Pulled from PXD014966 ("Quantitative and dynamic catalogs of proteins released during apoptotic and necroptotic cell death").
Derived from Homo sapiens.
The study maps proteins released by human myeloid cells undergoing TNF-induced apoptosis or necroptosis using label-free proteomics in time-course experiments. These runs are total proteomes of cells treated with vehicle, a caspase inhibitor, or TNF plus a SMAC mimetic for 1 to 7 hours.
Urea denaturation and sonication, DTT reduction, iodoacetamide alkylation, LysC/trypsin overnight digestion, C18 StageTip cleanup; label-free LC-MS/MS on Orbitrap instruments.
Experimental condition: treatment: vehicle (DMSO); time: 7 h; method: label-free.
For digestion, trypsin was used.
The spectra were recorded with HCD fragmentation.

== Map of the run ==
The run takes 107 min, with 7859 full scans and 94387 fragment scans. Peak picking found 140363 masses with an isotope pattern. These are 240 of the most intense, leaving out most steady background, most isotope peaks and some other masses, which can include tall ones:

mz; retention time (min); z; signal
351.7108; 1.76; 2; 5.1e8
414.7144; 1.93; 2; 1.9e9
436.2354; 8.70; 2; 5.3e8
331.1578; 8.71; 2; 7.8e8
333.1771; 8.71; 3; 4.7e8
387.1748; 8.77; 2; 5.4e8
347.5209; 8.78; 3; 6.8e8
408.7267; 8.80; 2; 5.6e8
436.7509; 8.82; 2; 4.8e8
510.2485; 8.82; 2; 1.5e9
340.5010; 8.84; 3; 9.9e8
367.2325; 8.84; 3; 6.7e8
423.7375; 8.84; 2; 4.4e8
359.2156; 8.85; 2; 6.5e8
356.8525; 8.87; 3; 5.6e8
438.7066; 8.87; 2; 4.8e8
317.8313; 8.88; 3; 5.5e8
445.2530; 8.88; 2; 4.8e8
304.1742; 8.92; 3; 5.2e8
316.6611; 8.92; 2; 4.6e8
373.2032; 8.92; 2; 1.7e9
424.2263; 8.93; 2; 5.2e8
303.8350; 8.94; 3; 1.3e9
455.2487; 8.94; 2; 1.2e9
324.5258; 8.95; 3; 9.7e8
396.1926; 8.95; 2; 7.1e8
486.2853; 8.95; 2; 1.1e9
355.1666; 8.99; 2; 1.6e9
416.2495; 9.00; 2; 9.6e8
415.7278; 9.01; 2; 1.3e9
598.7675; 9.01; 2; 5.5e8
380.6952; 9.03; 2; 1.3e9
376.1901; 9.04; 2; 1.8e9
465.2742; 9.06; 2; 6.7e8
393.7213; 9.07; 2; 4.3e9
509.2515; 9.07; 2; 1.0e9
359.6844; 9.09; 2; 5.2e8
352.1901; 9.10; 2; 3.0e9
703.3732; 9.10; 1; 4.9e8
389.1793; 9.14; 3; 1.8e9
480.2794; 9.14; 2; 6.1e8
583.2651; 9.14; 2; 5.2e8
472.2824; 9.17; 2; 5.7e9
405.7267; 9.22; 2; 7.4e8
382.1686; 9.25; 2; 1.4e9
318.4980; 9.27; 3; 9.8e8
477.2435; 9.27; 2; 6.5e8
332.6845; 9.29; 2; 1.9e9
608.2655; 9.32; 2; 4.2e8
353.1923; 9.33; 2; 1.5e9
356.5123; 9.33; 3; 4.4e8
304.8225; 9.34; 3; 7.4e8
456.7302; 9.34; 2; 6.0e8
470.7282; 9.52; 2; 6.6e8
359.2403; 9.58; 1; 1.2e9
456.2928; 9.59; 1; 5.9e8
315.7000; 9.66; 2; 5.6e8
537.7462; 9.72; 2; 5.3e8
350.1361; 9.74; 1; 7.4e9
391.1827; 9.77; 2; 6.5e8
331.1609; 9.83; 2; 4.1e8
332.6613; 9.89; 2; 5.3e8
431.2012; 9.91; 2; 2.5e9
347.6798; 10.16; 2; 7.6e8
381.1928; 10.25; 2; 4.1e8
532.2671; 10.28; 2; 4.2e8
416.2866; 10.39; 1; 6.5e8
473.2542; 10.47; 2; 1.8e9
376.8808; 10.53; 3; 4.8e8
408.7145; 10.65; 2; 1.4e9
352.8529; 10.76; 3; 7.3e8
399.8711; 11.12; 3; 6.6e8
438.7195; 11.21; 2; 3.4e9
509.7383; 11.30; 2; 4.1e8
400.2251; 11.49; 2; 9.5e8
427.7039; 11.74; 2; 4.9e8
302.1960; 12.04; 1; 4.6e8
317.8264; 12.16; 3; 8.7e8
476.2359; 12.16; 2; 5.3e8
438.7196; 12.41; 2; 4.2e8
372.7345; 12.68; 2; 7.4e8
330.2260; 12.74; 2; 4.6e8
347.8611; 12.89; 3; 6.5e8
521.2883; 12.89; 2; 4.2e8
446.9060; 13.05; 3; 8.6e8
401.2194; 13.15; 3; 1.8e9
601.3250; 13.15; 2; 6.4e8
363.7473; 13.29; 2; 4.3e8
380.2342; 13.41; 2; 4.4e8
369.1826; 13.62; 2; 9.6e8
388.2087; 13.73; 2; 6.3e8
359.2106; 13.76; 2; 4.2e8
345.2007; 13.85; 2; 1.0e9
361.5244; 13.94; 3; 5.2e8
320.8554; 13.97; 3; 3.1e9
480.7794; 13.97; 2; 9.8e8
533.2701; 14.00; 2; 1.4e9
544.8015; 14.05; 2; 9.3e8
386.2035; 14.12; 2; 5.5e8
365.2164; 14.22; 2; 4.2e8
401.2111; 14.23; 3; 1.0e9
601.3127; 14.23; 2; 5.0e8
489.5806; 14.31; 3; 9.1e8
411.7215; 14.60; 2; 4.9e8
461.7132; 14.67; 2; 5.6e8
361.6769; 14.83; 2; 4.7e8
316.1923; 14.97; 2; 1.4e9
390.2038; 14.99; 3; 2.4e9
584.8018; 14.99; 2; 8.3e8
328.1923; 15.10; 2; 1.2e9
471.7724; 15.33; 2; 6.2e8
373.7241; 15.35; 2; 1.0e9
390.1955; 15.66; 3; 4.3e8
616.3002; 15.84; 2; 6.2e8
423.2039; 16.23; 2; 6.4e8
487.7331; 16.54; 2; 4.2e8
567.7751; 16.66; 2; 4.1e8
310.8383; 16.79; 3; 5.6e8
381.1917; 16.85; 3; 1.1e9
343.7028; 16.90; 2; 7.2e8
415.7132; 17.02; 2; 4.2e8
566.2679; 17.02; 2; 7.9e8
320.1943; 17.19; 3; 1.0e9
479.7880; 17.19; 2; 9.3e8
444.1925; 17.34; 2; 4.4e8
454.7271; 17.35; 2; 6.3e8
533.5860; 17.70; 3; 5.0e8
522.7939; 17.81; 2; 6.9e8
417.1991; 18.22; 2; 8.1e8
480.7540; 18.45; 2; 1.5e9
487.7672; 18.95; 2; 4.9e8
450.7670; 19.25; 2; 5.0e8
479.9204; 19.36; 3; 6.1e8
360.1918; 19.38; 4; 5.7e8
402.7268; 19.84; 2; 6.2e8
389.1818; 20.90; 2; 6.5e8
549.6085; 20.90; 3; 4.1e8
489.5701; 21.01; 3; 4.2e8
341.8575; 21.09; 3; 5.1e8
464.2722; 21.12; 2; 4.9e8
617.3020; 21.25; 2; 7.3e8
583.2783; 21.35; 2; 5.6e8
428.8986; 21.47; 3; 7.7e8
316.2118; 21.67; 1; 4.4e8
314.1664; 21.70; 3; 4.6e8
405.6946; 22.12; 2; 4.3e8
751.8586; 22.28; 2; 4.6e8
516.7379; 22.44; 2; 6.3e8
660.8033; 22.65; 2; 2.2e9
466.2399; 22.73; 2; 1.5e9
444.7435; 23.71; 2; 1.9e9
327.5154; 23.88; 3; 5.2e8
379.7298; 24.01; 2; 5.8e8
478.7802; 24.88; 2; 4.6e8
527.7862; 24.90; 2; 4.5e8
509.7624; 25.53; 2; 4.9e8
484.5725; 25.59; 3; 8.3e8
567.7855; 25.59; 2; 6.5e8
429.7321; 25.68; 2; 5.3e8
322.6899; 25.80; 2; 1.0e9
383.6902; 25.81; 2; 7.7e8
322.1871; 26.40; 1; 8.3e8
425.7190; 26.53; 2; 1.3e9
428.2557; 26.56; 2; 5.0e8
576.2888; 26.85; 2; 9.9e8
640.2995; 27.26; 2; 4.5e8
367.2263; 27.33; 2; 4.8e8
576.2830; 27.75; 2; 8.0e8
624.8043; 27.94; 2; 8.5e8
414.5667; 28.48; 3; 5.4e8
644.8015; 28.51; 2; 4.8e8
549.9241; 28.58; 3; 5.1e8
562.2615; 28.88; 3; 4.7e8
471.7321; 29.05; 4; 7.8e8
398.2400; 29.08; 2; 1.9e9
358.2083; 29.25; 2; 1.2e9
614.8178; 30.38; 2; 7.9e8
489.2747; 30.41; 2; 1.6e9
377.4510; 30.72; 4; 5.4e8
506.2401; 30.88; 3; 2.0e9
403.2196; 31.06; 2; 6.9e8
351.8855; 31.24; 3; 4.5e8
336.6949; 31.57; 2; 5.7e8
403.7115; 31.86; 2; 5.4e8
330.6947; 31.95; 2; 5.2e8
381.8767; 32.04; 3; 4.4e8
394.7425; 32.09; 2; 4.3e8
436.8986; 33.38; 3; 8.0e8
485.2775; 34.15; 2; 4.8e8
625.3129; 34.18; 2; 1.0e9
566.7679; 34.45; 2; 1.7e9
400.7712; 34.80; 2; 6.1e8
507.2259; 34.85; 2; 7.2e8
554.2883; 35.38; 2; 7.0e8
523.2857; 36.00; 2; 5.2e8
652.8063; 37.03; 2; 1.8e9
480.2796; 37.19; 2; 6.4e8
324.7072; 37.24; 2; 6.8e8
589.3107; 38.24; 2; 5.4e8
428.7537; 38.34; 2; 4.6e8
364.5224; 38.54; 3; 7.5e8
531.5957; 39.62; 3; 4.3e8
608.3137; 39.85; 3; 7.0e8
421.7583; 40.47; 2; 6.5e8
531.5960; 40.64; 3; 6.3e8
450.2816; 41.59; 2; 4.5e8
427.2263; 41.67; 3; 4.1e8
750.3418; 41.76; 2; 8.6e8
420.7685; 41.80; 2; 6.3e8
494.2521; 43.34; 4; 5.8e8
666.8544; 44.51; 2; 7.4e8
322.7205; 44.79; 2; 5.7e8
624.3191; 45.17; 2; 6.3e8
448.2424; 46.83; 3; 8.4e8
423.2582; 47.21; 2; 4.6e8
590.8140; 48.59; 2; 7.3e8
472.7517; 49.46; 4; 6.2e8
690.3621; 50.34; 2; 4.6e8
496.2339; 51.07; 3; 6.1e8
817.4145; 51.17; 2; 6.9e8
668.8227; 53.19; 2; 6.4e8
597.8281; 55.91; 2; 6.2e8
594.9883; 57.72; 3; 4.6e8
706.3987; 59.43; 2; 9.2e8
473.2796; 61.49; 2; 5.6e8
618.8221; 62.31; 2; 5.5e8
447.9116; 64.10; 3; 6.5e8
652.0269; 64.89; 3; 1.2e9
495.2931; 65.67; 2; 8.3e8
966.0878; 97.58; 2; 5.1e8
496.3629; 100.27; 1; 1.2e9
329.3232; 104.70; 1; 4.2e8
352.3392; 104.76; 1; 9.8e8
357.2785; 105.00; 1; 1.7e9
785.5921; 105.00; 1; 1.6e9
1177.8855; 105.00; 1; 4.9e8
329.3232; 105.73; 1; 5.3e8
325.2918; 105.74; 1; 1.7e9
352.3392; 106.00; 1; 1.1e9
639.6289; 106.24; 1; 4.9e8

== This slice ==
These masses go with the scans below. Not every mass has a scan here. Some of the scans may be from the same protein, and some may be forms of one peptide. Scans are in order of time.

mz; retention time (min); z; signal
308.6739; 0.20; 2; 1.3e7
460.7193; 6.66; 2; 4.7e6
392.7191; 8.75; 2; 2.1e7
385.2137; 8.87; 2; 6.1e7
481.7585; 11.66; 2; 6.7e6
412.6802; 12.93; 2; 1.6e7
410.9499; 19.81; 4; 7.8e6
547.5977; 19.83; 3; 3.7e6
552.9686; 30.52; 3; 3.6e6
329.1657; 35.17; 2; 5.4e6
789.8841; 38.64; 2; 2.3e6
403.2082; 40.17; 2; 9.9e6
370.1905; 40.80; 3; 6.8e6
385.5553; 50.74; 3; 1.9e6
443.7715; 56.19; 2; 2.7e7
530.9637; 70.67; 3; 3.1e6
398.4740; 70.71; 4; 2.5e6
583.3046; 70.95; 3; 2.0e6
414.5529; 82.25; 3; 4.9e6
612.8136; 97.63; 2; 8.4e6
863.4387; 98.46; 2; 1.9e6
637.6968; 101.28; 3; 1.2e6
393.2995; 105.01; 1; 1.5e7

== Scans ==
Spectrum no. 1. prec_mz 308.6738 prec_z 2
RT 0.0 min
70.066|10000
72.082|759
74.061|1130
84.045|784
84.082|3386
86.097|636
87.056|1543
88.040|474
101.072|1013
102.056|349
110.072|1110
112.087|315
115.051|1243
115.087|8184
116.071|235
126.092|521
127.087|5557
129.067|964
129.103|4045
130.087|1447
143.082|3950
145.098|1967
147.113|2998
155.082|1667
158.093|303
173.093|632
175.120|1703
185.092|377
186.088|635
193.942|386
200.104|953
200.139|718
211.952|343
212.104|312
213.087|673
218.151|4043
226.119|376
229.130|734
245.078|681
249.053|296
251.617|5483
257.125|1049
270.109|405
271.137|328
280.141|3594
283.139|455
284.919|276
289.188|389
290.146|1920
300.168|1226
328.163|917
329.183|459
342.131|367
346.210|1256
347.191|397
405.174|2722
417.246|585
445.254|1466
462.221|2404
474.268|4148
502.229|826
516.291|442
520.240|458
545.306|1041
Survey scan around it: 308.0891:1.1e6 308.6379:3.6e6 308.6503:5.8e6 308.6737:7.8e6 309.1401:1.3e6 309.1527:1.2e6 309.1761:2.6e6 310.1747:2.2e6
Rank 1: AAGAGAAK (0.99)
From: Histone H1.5 (H1-5, P16401)
Labelled peaks: 84.08 -> immonium K-NH3, 115.09 -> a2, 129.10 -> y1-H2O, 130.09 -> y1-NH3, 143.08 -> b2, 147.11 -> y1, 186.09 -> internal-GAG, 200.10 -> b3, 200.14 -> y2-H2O, 218.15 -> y2, 257.13 -> internal-AGAG, 289.19 -> y3, 300.17 -> a5, 328.16 -> b5, 329.18 -> y4-NH3, 346.21 -> y4, 417.25 -> y5, 474.27 -> y6, 545.31 -> y7

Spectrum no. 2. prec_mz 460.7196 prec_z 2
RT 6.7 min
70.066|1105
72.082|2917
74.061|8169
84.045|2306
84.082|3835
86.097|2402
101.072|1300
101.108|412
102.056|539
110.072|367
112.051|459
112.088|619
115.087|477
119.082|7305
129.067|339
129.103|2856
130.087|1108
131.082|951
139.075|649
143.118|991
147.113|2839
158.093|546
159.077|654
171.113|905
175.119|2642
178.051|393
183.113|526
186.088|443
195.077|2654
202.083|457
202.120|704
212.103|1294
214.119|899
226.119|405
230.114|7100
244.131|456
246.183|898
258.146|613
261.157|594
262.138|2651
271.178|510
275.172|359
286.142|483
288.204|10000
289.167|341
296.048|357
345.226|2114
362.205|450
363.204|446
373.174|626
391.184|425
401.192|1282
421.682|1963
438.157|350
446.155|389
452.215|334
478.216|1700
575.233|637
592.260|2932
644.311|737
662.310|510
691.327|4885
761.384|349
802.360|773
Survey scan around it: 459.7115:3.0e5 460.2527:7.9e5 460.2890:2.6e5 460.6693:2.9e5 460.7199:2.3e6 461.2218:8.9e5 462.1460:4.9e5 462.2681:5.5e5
Rank 1: TQVNSEDK (0.99)
From: Large ribosomal subunit protein eL8 (RPL7A, P62424)
Labelled peaks: 72.08 -> immonium V, 74.06 -> a1, 84.05 -> immonium E-H2O, 84.08 -> immonium K-NH3, 101.07 -> immonium Q, 101.11 -> immonium K, 102.06 -> immonium E, 129.10 -> y1-H2O, 130.09 -> y1-NH3, 147.11 -> y1, 202.08 -> internal-NS, 202.12 -> a2, 212.10 -> b2-H2O, 214.12 -> internal-VN, 230.11 -> b2, 244.13 -> y2-H2O, 262.14 -> y2, 373.17 -> y3-H2O, 391.18 -> y3, 401.19 -> y7-H2O++, 446.16 -> internal-NSED, 478.22 -> y4, 575.23 -> y5-NH3, 592.26 -> y5, 691.33 -> y6, 802.36 -> y7-NH3

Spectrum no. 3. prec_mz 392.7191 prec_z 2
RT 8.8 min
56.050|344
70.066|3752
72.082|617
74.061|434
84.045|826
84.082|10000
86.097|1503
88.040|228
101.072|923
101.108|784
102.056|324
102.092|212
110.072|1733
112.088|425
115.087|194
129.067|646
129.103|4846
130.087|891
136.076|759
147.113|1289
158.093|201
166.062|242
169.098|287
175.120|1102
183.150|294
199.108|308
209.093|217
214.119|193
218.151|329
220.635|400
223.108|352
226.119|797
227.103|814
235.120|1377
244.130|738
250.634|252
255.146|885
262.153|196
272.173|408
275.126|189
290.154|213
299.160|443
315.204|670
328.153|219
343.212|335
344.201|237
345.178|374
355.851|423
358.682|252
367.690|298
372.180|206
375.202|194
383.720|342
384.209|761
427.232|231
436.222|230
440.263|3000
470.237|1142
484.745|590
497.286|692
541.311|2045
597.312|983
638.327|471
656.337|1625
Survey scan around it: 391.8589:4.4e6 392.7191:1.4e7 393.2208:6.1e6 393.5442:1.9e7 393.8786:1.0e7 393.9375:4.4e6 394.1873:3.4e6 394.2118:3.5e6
Rank 1: KDTPAPR (0.99)
From: Sulfotransferase 1A1 (SULT1A1, P50225)
Labelled peaks: 70.07 -> immonium P, 74.06 -> immonium T, 84.08 -> immonium K-NH3, 88.04 -> immonium D, 101.11 -> a1, 112.09 -> immonium R-NH3, 158.09 -> y1-NH3, 175.12 -> y1, 220.64 -> y4++, 226.12 -> b2-H2O, 227.10 -> b2-NH3, 244.13 -> b2, 255.15 -> y2-NH3, 262.15 -> y5-H2O++, 272.17 -> y2, 328.15 -> b3-NH3, 343.21 -> y3, 345.18 -> b3, 383.72 -> precursor-H2O++, 384.21 -> precursor-NH3++, 440.26 -> y4, 541.31 -> y5, 638.33 -> y6-H2O, 656.34 -> y6

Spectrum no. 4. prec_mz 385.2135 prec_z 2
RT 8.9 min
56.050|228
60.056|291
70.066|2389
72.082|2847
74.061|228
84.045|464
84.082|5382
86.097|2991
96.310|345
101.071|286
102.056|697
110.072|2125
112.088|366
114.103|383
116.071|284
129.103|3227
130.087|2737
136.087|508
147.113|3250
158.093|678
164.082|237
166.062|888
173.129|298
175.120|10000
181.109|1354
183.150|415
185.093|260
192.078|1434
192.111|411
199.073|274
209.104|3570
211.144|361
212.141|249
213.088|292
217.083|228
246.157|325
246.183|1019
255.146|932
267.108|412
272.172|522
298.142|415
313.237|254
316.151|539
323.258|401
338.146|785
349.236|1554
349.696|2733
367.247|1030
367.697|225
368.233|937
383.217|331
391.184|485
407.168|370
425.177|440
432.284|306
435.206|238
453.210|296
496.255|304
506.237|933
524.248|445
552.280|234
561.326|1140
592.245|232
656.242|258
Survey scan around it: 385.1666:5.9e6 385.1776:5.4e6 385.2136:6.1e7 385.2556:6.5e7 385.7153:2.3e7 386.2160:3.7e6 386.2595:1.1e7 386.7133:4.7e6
Rank 1: AHESVVK (0.99)
From: Cytochrome c oxidase subunit 4 isoform 1, mitochondrial (COX4I1, P13073)
Labelled peaks: 72.08 -> immonium V, 84.05 -> immonium E-H2O, 84.08 -> immonium K-NH3, 102.06 -> immonium E, 110.07 -> immonium H, 129.10 -> y1-H2O, 130.09 -> y1-NH3, 147.11 -> y1, 181.11 -> a2, 209.10 -> b2, 246.18 -> y2, 298.14 -> internal-ESV-H2O, 316.15 -> internal-ESV, 338.15 -> b3, 349.70 -> y6++, 407.17 -> b4-H2O, 425.18 -> b4, 432.28 -> y4, 453.21 -> internal-HESV, 496.26 -> a5, 506.24 -> b5-H2O, 524.25 -> b5, 561.33 -> y5

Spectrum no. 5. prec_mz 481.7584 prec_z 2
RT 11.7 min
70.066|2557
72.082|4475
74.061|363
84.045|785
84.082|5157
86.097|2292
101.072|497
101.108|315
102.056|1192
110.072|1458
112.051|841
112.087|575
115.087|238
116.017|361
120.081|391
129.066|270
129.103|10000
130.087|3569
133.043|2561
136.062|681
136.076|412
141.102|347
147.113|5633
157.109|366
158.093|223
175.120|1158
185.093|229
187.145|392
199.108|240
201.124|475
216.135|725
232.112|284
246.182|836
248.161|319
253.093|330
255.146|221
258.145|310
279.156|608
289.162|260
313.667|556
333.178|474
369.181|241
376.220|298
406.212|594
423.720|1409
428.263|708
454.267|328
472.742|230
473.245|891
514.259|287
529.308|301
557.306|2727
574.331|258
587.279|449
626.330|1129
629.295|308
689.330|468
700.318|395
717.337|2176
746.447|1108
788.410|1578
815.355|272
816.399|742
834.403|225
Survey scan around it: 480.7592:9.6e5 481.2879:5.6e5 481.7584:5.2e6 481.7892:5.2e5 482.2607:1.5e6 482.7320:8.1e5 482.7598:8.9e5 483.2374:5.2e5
Rank 1: RATVEC(+57.02)VK (0.99)
From: Cold shock domain-containing protein E1 (CSDE1, O75534)
Labelled peaks: 72.08 -> immonium V, 74.06 -> immonium T, 84.05 -> immonium E-H2O, 84.08 -> immonium K-NH3, 101.11 -> immonium K, 102.06 -> immonium E, 112.09 -> immonium R-NH3, 129.10 -> y1-H2O, 130.09 -> y1-NH3, 133.04 -> immonium C(cam), 147.11 -> y1, 246.18 -> y2, 279.16 -> b5++, 406.21 -> y3, 428.26 -> b4, 473.25 -> precursor-NH3++, 529.31 -> a5, 557.31 -> b5, 717.34 -> b6, 788.41 -> a7, 816.40 -> b7

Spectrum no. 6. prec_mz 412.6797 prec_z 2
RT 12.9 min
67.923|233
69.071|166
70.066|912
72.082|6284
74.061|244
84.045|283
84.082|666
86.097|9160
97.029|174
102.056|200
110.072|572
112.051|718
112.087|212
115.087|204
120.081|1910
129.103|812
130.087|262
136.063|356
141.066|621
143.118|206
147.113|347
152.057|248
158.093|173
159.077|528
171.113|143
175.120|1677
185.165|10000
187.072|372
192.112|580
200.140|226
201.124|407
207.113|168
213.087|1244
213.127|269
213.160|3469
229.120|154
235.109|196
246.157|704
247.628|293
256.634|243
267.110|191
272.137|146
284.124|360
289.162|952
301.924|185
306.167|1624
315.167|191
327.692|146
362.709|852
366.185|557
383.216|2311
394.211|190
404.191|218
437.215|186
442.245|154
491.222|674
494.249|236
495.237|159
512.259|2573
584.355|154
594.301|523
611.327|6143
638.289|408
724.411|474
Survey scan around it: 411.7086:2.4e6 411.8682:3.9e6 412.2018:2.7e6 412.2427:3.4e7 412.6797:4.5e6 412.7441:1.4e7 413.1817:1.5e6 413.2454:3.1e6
Rank 1: ADFSDNR (0.90)
From: Beta-glucuronidase (GUSB, P08236)
Labelled peaks: 112.09 -> immonium R-NH3, 120.08 -> immonium F, 158.09 -> y1-NH3, 159.08 -> a2, 175.12 -> y1, 187.07 -> b2, 272.14 -> y2-NH3, 289.16 -> y2, 404.19 -> y3, 491.22 -> y4, 638.29 -> y5
Probably mixed in: VIVEHAR (2+), giving 213.16 -> b2, 246.16 -> y2, 383.22 -> y3, 512.26 -> y4, 611.33 -> y5, 724.41 -> y6

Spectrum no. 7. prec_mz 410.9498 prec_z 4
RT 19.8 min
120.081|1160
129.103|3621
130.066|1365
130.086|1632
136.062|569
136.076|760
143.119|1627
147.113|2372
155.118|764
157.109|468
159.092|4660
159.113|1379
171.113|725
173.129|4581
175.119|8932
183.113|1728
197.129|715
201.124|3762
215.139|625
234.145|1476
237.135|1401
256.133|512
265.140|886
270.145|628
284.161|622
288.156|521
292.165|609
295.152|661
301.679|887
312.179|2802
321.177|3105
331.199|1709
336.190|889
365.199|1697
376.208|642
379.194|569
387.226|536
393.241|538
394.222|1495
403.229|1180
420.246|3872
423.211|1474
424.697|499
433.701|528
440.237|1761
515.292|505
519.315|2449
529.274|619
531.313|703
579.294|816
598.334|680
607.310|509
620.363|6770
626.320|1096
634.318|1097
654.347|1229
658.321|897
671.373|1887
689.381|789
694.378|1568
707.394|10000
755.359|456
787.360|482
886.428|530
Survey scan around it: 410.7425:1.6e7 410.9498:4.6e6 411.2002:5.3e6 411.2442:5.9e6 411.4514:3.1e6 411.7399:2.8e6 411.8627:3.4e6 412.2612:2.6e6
Rank 1: RKEDEVEEWQHR (0.99)
From: Ezrin (EZR, P15311)
Labelled peaks: 157.11 -> y1-H2O, 159.09 -> immonium W, 175.12 -> y1, 256.13 -> b4-H2O++, 265.14 -> b4++, 295.15 -> y2-NH3, 312.18 -> y2, 379.19 -> b6++, 423.21 -> y3-NH3, 433.70 -> y6-H2O++, 440.24 -> y3, 529.27 -> b4, 626.32 -> y4, 658.32 -> b5, 755.36 -> y5, 886.43 -> b7
Probably mixed in: ISTVVSSK (2+), giving 147.11 -> y1, 201.12 -> b2, 234.15 -> y2, 321.18 -> y3, 420.25 -> y4, 519.32 -> y5, 620.36 -> y6, 707.39 -> y7

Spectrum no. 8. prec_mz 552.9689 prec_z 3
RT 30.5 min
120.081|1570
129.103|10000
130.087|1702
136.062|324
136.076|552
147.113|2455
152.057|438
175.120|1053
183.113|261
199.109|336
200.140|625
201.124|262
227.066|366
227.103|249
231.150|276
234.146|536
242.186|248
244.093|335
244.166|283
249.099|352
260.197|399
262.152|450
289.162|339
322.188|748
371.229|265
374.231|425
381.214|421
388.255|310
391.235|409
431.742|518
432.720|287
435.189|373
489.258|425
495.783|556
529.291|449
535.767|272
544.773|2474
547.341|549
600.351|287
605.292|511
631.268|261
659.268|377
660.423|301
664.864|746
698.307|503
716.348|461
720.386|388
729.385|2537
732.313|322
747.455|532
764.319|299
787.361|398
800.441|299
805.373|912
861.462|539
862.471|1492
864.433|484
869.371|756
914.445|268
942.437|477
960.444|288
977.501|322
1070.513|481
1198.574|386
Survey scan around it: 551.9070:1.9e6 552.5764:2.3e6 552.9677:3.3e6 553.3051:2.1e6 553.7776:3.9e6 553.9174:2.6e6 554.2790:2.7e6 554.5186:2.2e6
Rank 1: AKEELERQAVDQIK (0.90)
From: Ezrin (EZR, P15311)
Labelled peaks: 129.10 -> y1-H2O, 130.09 -> y1-NH3, 147.11 -> y1, 183.11 -> b2-NH3, 200.14 -> b2, 242.19 -> y2-H2O, 260.20 -> y2, 371.23 -> y3-NH3, 388.26 -> y3, 529.29 -> y13+++, 664.86 -> y11++, 720.39 -> y12-H2O++, 729.39 -> y12++
Probably mixed in: EDDSIRPFK (2+), giving 391.24 -> y3, 660.42 -> y5, 747.46 -> y6, 960.44 -> b8, 977.50 -> y8

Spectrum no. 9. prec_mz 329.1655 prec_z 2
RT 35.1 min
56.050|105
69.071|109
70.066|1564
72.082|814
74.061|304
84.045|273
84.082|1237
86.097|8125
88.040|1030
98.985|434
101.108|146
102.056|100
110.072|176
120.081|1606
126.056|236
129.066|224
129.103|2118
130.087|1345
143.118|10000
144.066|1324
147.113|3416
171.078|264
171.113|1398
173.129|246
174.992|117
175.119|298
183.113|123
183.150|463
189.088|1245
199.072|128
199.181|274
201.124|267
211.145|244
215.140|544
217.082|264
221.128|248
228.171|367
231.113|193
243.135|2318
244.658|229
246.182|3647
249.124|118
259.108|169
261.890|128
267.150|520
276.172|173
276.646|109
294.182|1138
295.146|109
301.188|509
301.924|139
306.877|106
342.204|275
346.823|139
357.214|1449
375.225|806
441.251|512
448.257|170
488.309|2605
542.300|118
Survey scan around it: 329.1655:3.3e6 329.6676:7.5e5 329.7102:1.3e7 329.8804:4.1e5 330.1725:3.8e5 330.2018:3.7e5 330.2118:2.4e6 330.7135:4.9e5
Rank 1: unidentified

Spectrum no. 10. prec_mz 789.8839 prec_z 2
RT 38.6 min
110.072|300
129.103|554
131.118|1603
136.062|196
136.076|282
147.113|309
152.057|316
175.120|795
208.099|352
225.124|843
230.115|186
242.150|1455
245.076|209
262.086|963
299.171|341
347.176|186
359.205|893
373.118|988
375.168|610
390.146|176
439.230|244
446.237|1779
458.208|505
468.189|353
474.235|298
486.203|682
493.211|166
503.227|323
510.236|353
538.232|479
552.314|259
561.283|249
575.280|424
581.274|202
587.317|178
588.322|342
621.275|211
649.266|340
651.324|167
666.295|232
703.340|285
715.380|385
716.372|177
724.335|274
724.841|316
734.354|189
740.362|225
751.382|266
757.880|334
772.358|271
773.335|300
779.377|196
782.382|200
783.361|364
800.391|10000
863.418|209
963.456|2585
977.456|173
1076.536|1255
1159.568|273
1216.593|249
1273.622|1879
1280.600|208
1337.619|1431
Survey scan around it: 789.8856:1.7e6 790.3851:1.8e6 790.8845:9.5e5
Rank 1: LQGGM(+15.99)LYPQESPSR (0.99)
From: Beta-glucuronidase (GUSB, P08236)
Labelled peaks: 136.08 -> immonium Y, 175.12 -> y1, 225.12 -> b2-NH3, 242.15 -> b2, 262.09 -> internal-GGM(+15.99), 299.17 -> b3, 359.21 -> y3, 375.17 -> internal-GGM(+15.99)L, 390.15 -> internal-QGGM(+15.99), 439.23 -> b5-CH4SO, 446.24 -> y4, 486.20 -> b5-NH3, 503.23 -> b5, 552.31 -> b6-CH4SO, 575.28 -> y5, 703.34 -> y6, 715.38 -> b7-CH4SO, 724.34 -> y13-H2O++, 724.84 -> y13-H2O++ isotope, 751.38 -> a7, 757.88 -> precursor-CH4SO++, 779.38 -> b7, 782.38 -> y7-H2O, 783.36 -> y7-NH3, 800.39 -> y7, 963.46 -> y8, 1076.54 -> y9, 1216.59 -> y11-CH4SO, 1273.62 -> y12-CH4SO, 1280.60 -> y11, 1337.62 -> y12

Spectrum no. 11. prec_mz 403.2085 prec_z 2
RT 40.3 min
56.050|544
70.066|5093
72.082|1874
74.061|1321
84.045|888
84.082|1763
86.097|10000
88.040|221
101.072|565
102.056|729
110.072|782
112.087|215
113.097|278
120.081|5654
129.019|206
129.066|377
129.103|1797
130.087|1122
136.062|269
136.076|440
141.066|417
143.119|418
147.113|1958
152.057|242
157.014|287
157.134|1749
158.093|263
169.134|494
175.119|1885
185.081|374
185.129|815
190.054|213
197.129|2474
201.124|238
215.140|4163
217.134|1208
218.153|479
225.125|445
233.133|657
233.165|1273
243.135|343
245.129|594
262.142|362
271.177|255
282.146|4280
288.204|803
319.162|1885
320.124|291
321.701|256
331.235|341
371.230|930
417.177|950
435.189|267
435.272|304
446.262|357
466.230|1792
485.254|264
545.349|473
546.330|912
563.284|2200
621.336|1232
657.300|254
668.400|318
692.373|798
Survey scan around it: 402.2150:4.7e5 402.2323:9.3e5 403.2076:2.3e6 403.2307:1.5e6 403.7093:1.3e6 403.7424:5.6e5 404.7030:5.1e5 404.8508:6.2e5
Rank 1: ELPFGDK (0.95)
From: Cold shock domain-containing protein E1 (CSDE1, O75534)
Labelled peaks: 70.07 -> immonium P, 84.05 -> immonium E-H2O, 84.08 -> immonium K-NH3, 86.10 -> immonium L/I, 88.04 -> immonium D, 102.06 -> a1, 120.08 -> immonium F, 129.10 -> y1-H2O, 130.09 -> y1-NH3, 147.11 -> y1, 215.14 -> a2, 217.13 -> internal-PF-CO, 225.13 -> b2-H2O, 243.14 -> b2, 245.13 -> internal-PF, 262.14 -> y2, 282.15 -> y5++, 319.16 -> y3, 320.12 -> internal-FGD, 417.18 -> internal-PFGD, 466.23 -> y4, 563.28 -> y5

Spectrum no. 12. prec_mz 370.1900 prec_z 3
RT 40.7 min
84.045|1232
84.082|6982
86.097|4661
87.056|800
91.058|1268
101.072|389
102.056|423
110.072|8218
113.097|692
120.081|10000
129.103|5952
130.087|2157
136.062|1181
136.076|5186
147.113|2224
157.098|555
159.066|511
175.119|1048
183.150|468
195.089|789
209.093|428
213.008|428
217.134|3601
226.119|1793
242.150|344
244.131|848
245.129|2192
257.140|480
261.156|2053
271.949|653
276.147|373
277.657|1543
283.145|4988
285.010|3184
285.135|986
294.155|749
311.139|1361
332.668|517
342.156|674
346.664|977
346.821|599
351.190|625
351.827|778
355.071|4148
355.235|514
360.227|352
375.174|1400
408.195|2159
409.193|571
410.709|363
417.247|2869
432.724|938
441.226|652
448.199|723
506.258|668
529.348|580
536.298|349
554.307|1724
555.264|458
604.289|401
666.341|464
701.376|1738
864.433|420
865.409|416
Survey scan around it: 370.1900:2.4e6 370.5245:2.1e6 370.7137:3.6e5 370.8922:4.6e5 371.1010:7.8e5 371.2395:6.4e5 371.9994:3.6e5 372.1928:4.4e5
Rank 1: PFYFHGVNK (0.99)
From: Beta-glucuronidase (GUSB, P08236)
Labelled peaks: 84.08 -> immonium K-NH3, 87.06 -> immonium N, 110.07 -> immonium H, 120.08 -> immonium F, 129.10 -> y1-H2O, 130.09 -> y1-NH3, 136.08 -> immonium Y, 147.11 -> y1, 157.10 -> internal-GV, 195.09 -> internal-HG, 217.13 -> a2, 244.13 -> y2-NH3, 245.13 -> b2, 257.14 -> internal-FH-CO, 261.16 -> y2, 277.66 -> y5++, 283.15 -> internal-FY-CO, 285.14 -> internal-FH, 294.16 -> internal-HGV, 311.14 -> internal-FY, 342.16 -> internal-FHG, 346.66 -> b5++, 351.19 -> y6++, 360.23 -> y3, 375.17 -> b6++, 408.20 -> b3, 417.25 -> y4, 432.72 -> y7++, 441.23 -> internal-FHGV, 448.20 -> internal-YFH, 506.26 -> y8++, 554.31 -> y5, 555.26 -> b4, 701.38 -> y6, 864.43 -> y7

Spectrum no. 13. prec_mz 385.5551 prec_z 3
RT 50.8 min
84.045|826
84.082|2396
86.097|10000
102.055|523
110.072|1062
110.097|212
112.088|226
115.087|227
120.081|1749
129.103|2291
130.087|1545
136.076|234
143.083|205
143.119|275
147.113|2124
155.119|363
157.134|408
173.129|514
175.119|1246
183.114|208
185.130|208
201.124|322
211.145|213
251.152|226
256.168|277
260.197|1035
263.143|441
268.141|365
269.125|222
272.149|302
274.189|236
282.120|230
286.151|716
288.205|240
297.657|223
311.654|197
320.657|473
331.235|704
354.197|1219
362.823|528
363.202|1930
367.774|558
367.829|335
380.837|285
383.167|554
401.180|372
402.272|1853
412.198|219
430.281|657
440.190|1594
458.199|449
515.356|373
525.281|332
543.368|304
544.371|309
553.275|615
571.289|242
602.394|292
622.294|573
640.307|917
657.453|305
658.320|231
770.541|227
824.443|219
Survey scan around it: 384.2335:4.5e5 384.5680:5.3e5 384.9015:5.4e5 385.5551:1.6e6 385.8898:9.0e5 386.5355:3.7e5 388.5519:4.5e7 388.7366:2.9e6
Rank 1: ERN(-17.03)GLSLAALK (0.75)
From: Histone H1.5 (H1-5, P16401), if the peptide is right
Labelled peaks: 84.05 -> immonium E-H2O, 84.08 -> immonium K-NH3, 86.10 -> immonium L/I, 102.06 -> a1, 112.09 -> immonium R-NH3, 115.09 -> internal-AA-CO, 129.10 -> y1-H2O, 130.09 -> y1-NH3, 143.08 -> internal-AA, 147.11 -> y1, 157.13 -> internal-LA-CO, 173.13 -> internal-LS-CO, 183.11 -> internal-LS-H2O, 185.13 -> internal-LA, 201.12 -> internal-LS, 256.17 -> internal-LAA, 260.20 -> y2, 268.14 -> b2-H2O, 269.13 -> b2-NH3, 286.15 -> b2, 311.65 -> b6-H2O++, 320.66 -> b6++, 331.24 -> y3, 383.17 -> b3, 402.27 -> y4, 412.20 -> a4, 440.19 -> b4, 515.36 -> y5, 525.28 -> a5, 553.28 -> b5, 602.39 -> y6, 622.29 -> b6-H2O, 640.31 -> b6

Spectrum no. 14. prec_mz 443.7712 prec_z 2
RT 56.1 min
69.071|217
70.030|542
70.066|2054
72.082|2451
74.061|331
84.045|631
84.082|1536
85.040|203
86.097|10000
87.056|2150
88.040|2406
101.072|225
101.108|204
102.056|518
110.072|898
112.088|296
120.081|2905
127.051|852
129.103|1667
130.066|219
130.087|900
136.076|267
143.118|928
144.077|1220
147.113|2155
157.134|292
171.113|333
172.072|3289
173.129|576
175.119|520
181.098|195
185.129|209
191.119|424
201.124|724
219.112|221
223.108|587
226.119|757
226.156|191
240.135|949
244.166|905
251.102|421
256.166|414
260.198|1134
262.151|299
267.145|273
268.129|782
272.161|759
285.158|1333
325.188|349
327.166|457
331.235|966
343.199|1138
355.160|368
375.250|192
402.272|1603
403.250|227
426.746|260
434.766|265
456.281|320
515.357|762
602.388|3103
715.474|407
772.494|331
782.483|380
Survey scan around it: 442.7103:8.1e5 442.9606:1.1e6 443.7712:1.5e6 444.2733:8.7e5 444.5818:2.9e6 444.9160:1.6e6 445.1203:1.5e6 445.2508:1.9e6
Rank 1: NGLSLAALK (0.99)
From: Histone H1.5 (H1-5, P16401)
Labelled peaks: 84.08 -> immonium K-NH3, 86.10 -> immonium L/I, 87.06 -> a1, 101.11 -> immonium K, 129.10 -> y1-H2O, 130.09 -> y1-NH3, 143.12 -> internal-GL-CO, 144.08 -> a2, 147.11 -> y1, 157.13 -> internal-LA-CO, 171.11 -> internal-GL, 172.07 -> b2, 173.13 -> internal-LS-CO, 185.13 -> internal-LA, 201.12 -> internal-LS, 256.17 -> internal-LAA, 260.20 -> y2, 267.15 -> b3-H2O, 268.13 -> b3-NH3, 272.16 -> internal-SLA, 285.16 -> b3, 331.24 -> y3, 343.20 -> internal-SLAA, 355.16 -> b4-NH3, 402.27 -> y4, 434.77 -> precursor-H2O++, 515.36 -> y5, 602.39 -> y6, 715.47 -> y7, 772.49 -> y8

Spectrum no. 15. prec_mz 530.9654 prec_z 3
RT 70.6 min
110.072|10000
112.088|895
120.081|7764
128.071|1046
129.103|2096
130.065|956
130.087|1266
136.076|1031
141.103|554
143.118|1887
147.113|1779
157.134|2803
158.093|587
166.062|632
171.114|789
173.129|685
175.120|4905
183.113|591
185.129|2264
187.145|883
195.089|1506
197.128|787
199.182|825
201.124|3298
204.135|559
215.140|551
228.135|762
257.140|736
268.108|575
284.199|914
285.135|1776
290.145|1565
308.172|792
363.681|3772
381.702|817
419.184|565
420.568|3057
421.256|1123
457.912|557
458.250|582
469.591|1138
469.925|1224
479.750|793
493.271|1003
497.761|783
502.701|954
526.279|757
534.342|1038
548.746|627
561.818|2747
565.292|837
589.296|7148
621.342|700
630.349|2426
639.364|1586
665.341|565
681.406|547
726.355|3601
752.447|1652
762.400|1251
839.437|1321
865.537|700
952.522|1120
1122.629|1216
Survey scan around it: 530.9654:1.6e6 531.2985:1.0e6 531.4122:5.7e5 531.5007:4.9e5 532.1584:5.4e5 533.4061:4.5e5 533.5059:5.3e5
Rank 1: LAFHGILLHGLEDR (0.99)
From: Selenocysteine-specific elongation factor (EEFSEC, P57772)
Labelled peaks: 110.07 -> immonium H, 112.09 -> immonium R-NH3, 120.08 -> immonium F, 143.12 -> internal-GI-CO, 157.13 -> a2, 158.09 -> y1-NH3, 171.11 -> internal-GI, 175.12 -> y1, 185.13 -> b2, 195.09 -> internal-HG, 257.14 -> internal-FH-CO, 284.20 -> internal-GIL, 285.14 -> internal-FH, 290.15 -> y2, 308.17 -> internal-HGI, 363.68 -> y6++, 420.57 -> y11+++, 421.26 -> internal-HGIL, 469.59 -> y12+++, 469.93 -> y12+++ isotope, 493.27 -> y13+++, 526.28 -> b5, 561.82 -> y10++, 589.30 -> y5, 630.35 -> y11++, 639.36 -> b6, 726.36 -> y6, 752.45 -> b7, 839.44 -> y7, 865.54 -> b8, 952.52 -> y8, 1122.63 -> y10

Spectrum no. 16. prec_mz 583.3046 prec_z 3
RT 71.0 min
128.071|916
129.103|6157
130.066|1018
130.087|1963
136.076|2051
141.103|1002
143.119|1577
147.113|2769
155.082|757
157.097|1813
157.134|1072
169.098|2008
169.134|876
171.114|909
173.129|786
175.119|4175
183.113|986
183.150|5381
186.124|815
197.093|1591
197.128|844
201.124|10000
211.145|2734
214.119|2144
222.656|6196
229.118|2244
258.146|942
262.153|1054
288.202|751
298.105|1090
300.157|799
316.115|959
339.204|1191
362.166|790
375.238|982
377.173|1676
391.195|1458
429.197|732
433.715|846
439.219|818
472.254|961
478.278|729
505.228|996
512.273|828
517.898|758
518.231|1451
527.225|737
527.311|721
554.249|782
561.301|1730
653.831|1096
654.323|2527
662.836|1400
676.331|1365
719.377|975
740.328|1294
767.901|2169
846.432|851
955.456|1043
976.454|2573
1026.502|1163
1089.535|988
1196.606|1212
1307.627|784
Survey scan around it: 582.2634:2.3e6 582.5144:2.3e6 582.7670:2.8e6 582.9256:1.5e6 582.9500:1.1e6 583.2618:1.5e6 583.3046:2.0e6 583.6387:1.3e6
Rank 1: VNPIQGLASKWDYEK (0.99)
From: Cytochrome c oxidase subunit 4 isoform 1, mitochondrial (COX4I1, P13073)
Labelled peaks: 129.10 -> y1-H2O, 130.07 -> y2-NH3++, 130.09 -> y1-NH3, 136.08 -> immonium Y, 147.11 -> y1, 186.12 -> a2, 197.09 -> b2-NH3, 214.12 -> b2, 258.15 -> y2-H2O, 339.20 -> internal-PIQ, 439.22 -> y3, 505.23 -> y8-NH3++, 512.27 -> y13+++, 554.25 -> y4, 653.83 -> y11-H2O++, 654.32 -> y11-NH3++, 662.84 -> y11++, 719.38 -> y12++, 740.33 -> y5, 767.90 -> y13++, 955.46 -> y7, 1026.50 -> y8, 1196.61 -> y10, 1307.63 -> y11-NH3

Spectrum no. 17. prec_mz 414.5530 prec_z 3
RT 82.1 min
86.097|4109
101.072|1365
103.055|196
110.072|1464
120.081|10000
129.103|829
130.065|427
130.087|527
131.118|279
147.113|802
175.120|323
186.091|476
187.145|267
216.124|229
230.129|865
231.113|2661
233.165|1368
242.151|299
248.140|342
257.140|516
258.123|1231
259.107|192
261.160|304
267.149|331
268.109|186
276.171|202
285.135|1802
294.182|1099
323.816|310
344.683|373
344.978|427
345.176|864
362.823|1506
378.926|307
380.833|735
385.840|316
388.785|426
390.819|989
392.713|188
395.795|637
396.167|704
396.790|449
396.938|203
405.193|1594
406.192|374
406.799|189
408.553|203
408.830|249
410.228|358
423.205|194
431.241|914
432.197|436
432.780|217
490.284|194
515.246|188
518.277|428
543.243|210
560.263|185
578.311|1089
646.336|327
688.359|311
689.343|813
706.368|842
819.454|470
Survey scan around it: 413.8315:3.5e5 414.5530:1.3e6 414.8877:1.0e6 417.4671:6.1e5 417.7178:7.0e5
Rank 1: QFFLQFHFK (0.99)
From: Splicing factor 3A subunit 2 (SF3A2, Q15428)
Labelled peaks: 86.10 -> immonium L/I, 101.07 -> a1, 110.07 -> immonium H, 120.08 -> immonium F, 129.10 -> y1-H2O, 130.09 -> y1-NH3, 147.11 -> y1, 216.12 -> y3++, 233.17 -> internal-FL-CO, 242.15 -> internal-LQ, 248.14 -> a2, 257.14 -> internal-FH-CO, 258.12 -> b2-H2O, 259.11 -> b2-NH3, 261.16 -> internal-FL, 276.17 -> y2-H2O, 285.14 -> internal-FH, 294.18 -> y2, 345.18 -> y5-NH3++, 405.19 -> b3-H2O, 408.55 -> precursor-H2O+++, 410.23 -> y6++, 423.21 -> b3, 431.24 -> y3, 518.28 -> b4-H2O, 560.26 -> internal-QFHF, 578.31 -> y4, 646.34 -> b5-H2O, 689.34 -> y5-NH3, 706.37 -> y5, 819.45 -> y6

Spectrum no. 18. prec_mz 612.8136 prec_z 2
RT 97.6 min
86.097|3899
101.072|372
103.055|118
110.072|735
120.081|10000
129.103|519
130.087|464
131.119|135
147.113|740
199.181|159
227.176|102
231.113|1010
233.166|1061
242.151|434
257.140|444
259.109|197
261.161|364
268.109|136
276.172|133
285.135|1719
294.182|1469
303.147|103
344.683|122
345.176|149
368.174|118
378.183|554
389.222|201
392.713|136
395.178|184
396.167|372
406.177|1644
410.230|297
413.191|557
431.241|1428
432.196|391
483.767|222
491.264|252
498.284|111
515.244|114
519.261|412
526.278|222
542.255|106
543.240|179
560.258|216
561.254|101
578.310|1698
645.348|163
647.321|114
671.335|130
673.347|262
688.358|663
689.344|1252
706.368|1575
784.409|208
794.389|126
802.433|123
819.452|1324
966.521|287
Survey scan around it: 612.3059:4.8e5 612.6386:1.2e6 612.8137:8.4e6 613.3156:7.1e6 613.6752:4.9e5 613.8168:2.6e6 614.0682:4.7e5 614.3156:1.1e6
Against scan 17, this peptide measures about 17.02 Da lighter. The peaks in common include that scan's y1, y2, y3, y4, y5, y6 and y6++. Shifted by that mass: that scan's b3 to 406.18.
Rank 1: (-17.03)-QFFLQFHFK (0.99)
From: Splicing factor 3A subunit 2 (SF3A2, Q15428)
Labelled peaks: 86.10 -> immonium L/I, 101.07 -> immonium Q, 110.07 -> immonium H, 120.08 -> immonium F, 129.10 -> y1-H2O, 130.09 -> y1-NH3, 147.11 -> y1, 231.11 -> a2, 233.17 -> internal-FL-CO, 242.15 -> internal-LQ, 257.14 -> internal-FH-CO, 259.11 -> b2, 261.16 -> internal-FL, 276.17 -> y2-H2O, 285.14 -> internal-FH, 294.18 -> y2, 345.18 -> y5-NH3++, 378.18 -> a3, 389.22 -> internal-FLQ, 406.18 -> b3, 410.23 -> y6++, 413.19 -> internal-QFH, 431.24 -> y3, 483.77 -> y7++, 491.26 -> a4, 519.26 -> b4, 526.28 -> internal-LQFH, 560.26 -> internal-QFHF, 578.31 -> y4, 647.32 -> b5, 689.34 -> y5-NH3, 706.37 -> y5, 794.39 -> b6, 802.43 -> y6-NH3, 819.45 -> y6, 966.52 -> y7

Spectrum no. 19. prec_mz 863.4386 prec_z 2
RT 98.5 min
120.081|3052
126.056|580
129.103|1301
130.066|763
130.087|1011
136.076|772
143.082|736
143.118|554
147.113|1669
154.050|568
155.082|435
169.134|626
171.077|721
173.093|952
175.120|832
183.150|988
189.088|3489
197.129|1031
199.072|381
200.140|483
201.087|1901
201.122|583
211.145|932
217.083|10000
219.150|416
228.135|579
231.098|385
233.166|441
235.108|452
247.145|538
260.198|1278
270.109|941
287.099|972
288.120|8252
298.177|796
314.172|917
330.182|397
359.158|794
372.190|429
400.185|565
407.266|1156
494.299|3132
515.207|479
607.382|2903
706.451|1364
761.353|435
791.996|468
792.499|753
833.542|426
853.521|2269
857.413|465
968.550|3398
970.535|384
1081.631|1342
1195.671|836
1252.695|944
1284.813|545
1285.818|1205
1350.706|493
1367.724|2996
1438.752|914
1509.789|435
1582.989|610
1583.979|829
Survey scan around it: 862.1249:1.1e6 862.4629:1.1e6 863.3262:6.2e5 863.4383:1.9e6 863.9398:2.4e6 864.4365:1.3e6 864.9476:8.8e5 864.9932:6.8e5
Rank 1: SEAAN(+0.98)GNLDFVLSFLK (0.99)
From: Leucine-rich PPR motif-containing protein, mitochondrial (LRPPRC, P42704)
Labelled peaks: 120.08 -> immonium F, 129.10 -> y1-H2O, 130.09 -> y1-NH3, 143.08 -> internal-AA, 147.11 -> y1, 173.09 -> internal-EA-CO, 189.09 -> a2, 199.07 -> b2-H2O, 200.14 -> internal-NL-CO, 201.09 -> internal-EA, 201.12 -> internal-LS, 217.08 -> b2, 219.15 -> internal-FV-CO, 228.14 -> internal-NL, 235.11 -> internal-SF, 247.15 -> internal-FV, 260.20 -> y2, 270.11 -> b3-H2O, 287.10 -> internal-N(+0.98)GN, 288.12 -> b3, 359.16 -> b4, 400.19 -> internal-N(+0.98)GNL, 407.27 -> y3, 494.30 -> y4, 607.38 -> y5, 706.45 -> y6, 853.52 -> y7, 968.55 -> y8, 1081.63 -> y9, 1195.67 -> y10, 1252.70 -> y11, 1350.71 -> y12-NH3, 1367.72 -> y12, 1438.75 -> y13, 1509.79 -> y14

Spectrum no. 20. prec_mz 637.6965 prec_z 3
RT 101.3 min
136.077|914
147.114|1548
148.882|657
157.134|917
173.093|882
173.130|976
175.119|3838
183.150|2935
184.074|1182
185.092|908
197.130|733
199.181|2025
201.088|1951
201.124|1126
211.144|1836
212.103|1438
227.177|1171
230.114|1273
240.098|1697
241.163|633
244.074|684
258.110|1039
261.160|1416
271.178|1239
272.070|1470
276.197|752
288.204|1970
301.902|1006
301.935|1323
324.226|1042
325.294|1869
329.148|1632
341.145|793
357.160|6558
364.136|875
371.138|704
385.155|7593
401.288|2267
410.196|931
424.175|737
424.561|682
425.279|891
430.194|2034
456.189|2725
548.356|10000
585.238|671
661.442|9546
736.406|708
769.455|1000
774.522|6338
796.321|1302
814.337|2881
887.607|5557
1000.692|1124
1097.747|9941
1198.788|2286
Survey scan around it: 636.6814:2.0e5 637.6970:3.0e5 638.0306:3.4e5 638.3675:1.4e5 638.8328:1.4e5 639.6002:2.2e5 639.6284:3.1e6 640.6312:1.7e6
Rank 1: C(+39.99)GAIAEQTPILLLFLLR (0.70)
From: Leucine-rich PPR motif-containing protein, mitochondrial (LRPPRC, P42704), if the peptide is right
Labelled peaks: 173.09 -> internal-AE-CO, 175.12 -> y1, 183.15 -> internal-PI-CO, 199.18 -> internal-IL-CO, 201.09 -> internal-AE, 211.14 -> internal-PI, 212.10 -> internal-QT-H2O, 227.18 -> internal-IL, 230.11 -> internal-QT, 240.10 -> internal-EQ-H2O, 244.07 -> a3, 258.11 -> internal-EQ, 261.16 -> internal-LF, 271.18 -> y2-NH3, 272.07 -> b3, 288.20 -> y2, 324.23 -> internal-PIL, 329.15 -> internal-AEQ, 357.16 -> a4, 385.16 -> b4, 401.29 -> y3, 425.28 -> internal-TPIL, 430.19 -> internal-AEQT, 456.19 -> b5, 548.36 -> y4, 585.24 -> b6, 661.44 -> y5, 774.52 -> y6, 796.32 -> b8-H2O, 814.34 -> b8, 887.61 -> y7, 1000.69 -> y8, 1097.75 -> y9, 1198.79 -> y10

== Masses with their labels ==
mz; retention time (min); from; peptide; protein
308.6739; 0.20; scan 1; AAGAGAAK; H1-5
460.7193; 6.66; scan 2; TQVNSEDK; RPL7A
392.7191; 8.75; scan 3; KDTPAPR; SULT1A1
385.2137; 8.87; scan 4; AHESVVK; COX4I1
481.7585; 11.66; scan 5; RATVEC(+57.02)VK; CSDE1
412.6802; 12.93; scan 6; ADFSDNR; GUSB
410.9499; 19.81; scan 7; RKEDEVEEWQHR; EZR
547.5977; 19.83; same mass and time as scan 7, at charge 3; RKEDEVEEWQHR; EZR
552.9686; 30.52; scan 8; AKEELERQAVDQIK; EZR
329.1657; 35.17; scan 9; no label; -
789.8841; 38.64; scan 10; LQGGM(+15.99)LYPQESPSR; GUSB
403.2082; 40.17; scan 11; ELPFGDK; CSDE1
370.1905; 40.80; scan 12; PFYFHGVNK; GUSB
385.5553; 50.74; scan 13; ERN(-17.03)GLSLAALK (uncertain); H1-5, if the peptide is right
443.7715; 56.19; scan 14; NGLSLAALK; H1-5
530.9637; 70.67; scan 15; LAFHGILLHGLEDR; EEFSEC
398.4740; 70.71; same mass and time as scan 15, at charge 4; LAFHGILLHGLEDR; EEFSEC
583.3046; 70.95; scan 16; VNPIQGLASKWDYEK; COX4I1
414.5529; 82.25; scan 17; QFFLQFHFK; SF3A2
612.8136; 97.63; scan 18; (-17.03)-QFFLQFHFK; SF3A2
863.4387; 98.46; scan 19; SEAAN(+0.98)GNLDFVLSFLK; LRPPRC
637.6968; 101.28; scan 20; C(+39.99)GAIAEQTPILLLFLLR (uncertain); LRPPRC, if the peptide is right
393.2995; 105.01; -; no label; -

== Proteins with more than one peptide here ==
- Scans 1 and 14: 2 peptides of Histone H1.5 (H1-5, P16401). These scans cover residues 28-35 and 58-66 of its 226 residues. Scan 13 may belong here too.
- Scans 4 and 16: 2 peptides of Cytochrome c oxidase subunit 4 isoform 1, mitochondrial (COX4I1, P13073). These scans cover residues 23-29 and 150-164 of its 169 residues.
- Scans 5 and 11: 2 peptides of Cold shock domain-containing protein E1 (CSDE1, O75534). These scans cover residues 296-302 and 675-682 of its 798 residues.
- Scans 6, 10 and 12: 3 peptides of Beta-glucuronidase (GUSB, P08236). These scans cover residues 23-36, 49-55 and 342-350 of its 651 residues.
- Scans 7 and 8: 2 peptides of Ezrin (EZR, P15311). These scans cover residues 399-412 and 437-448 of its 586 residues.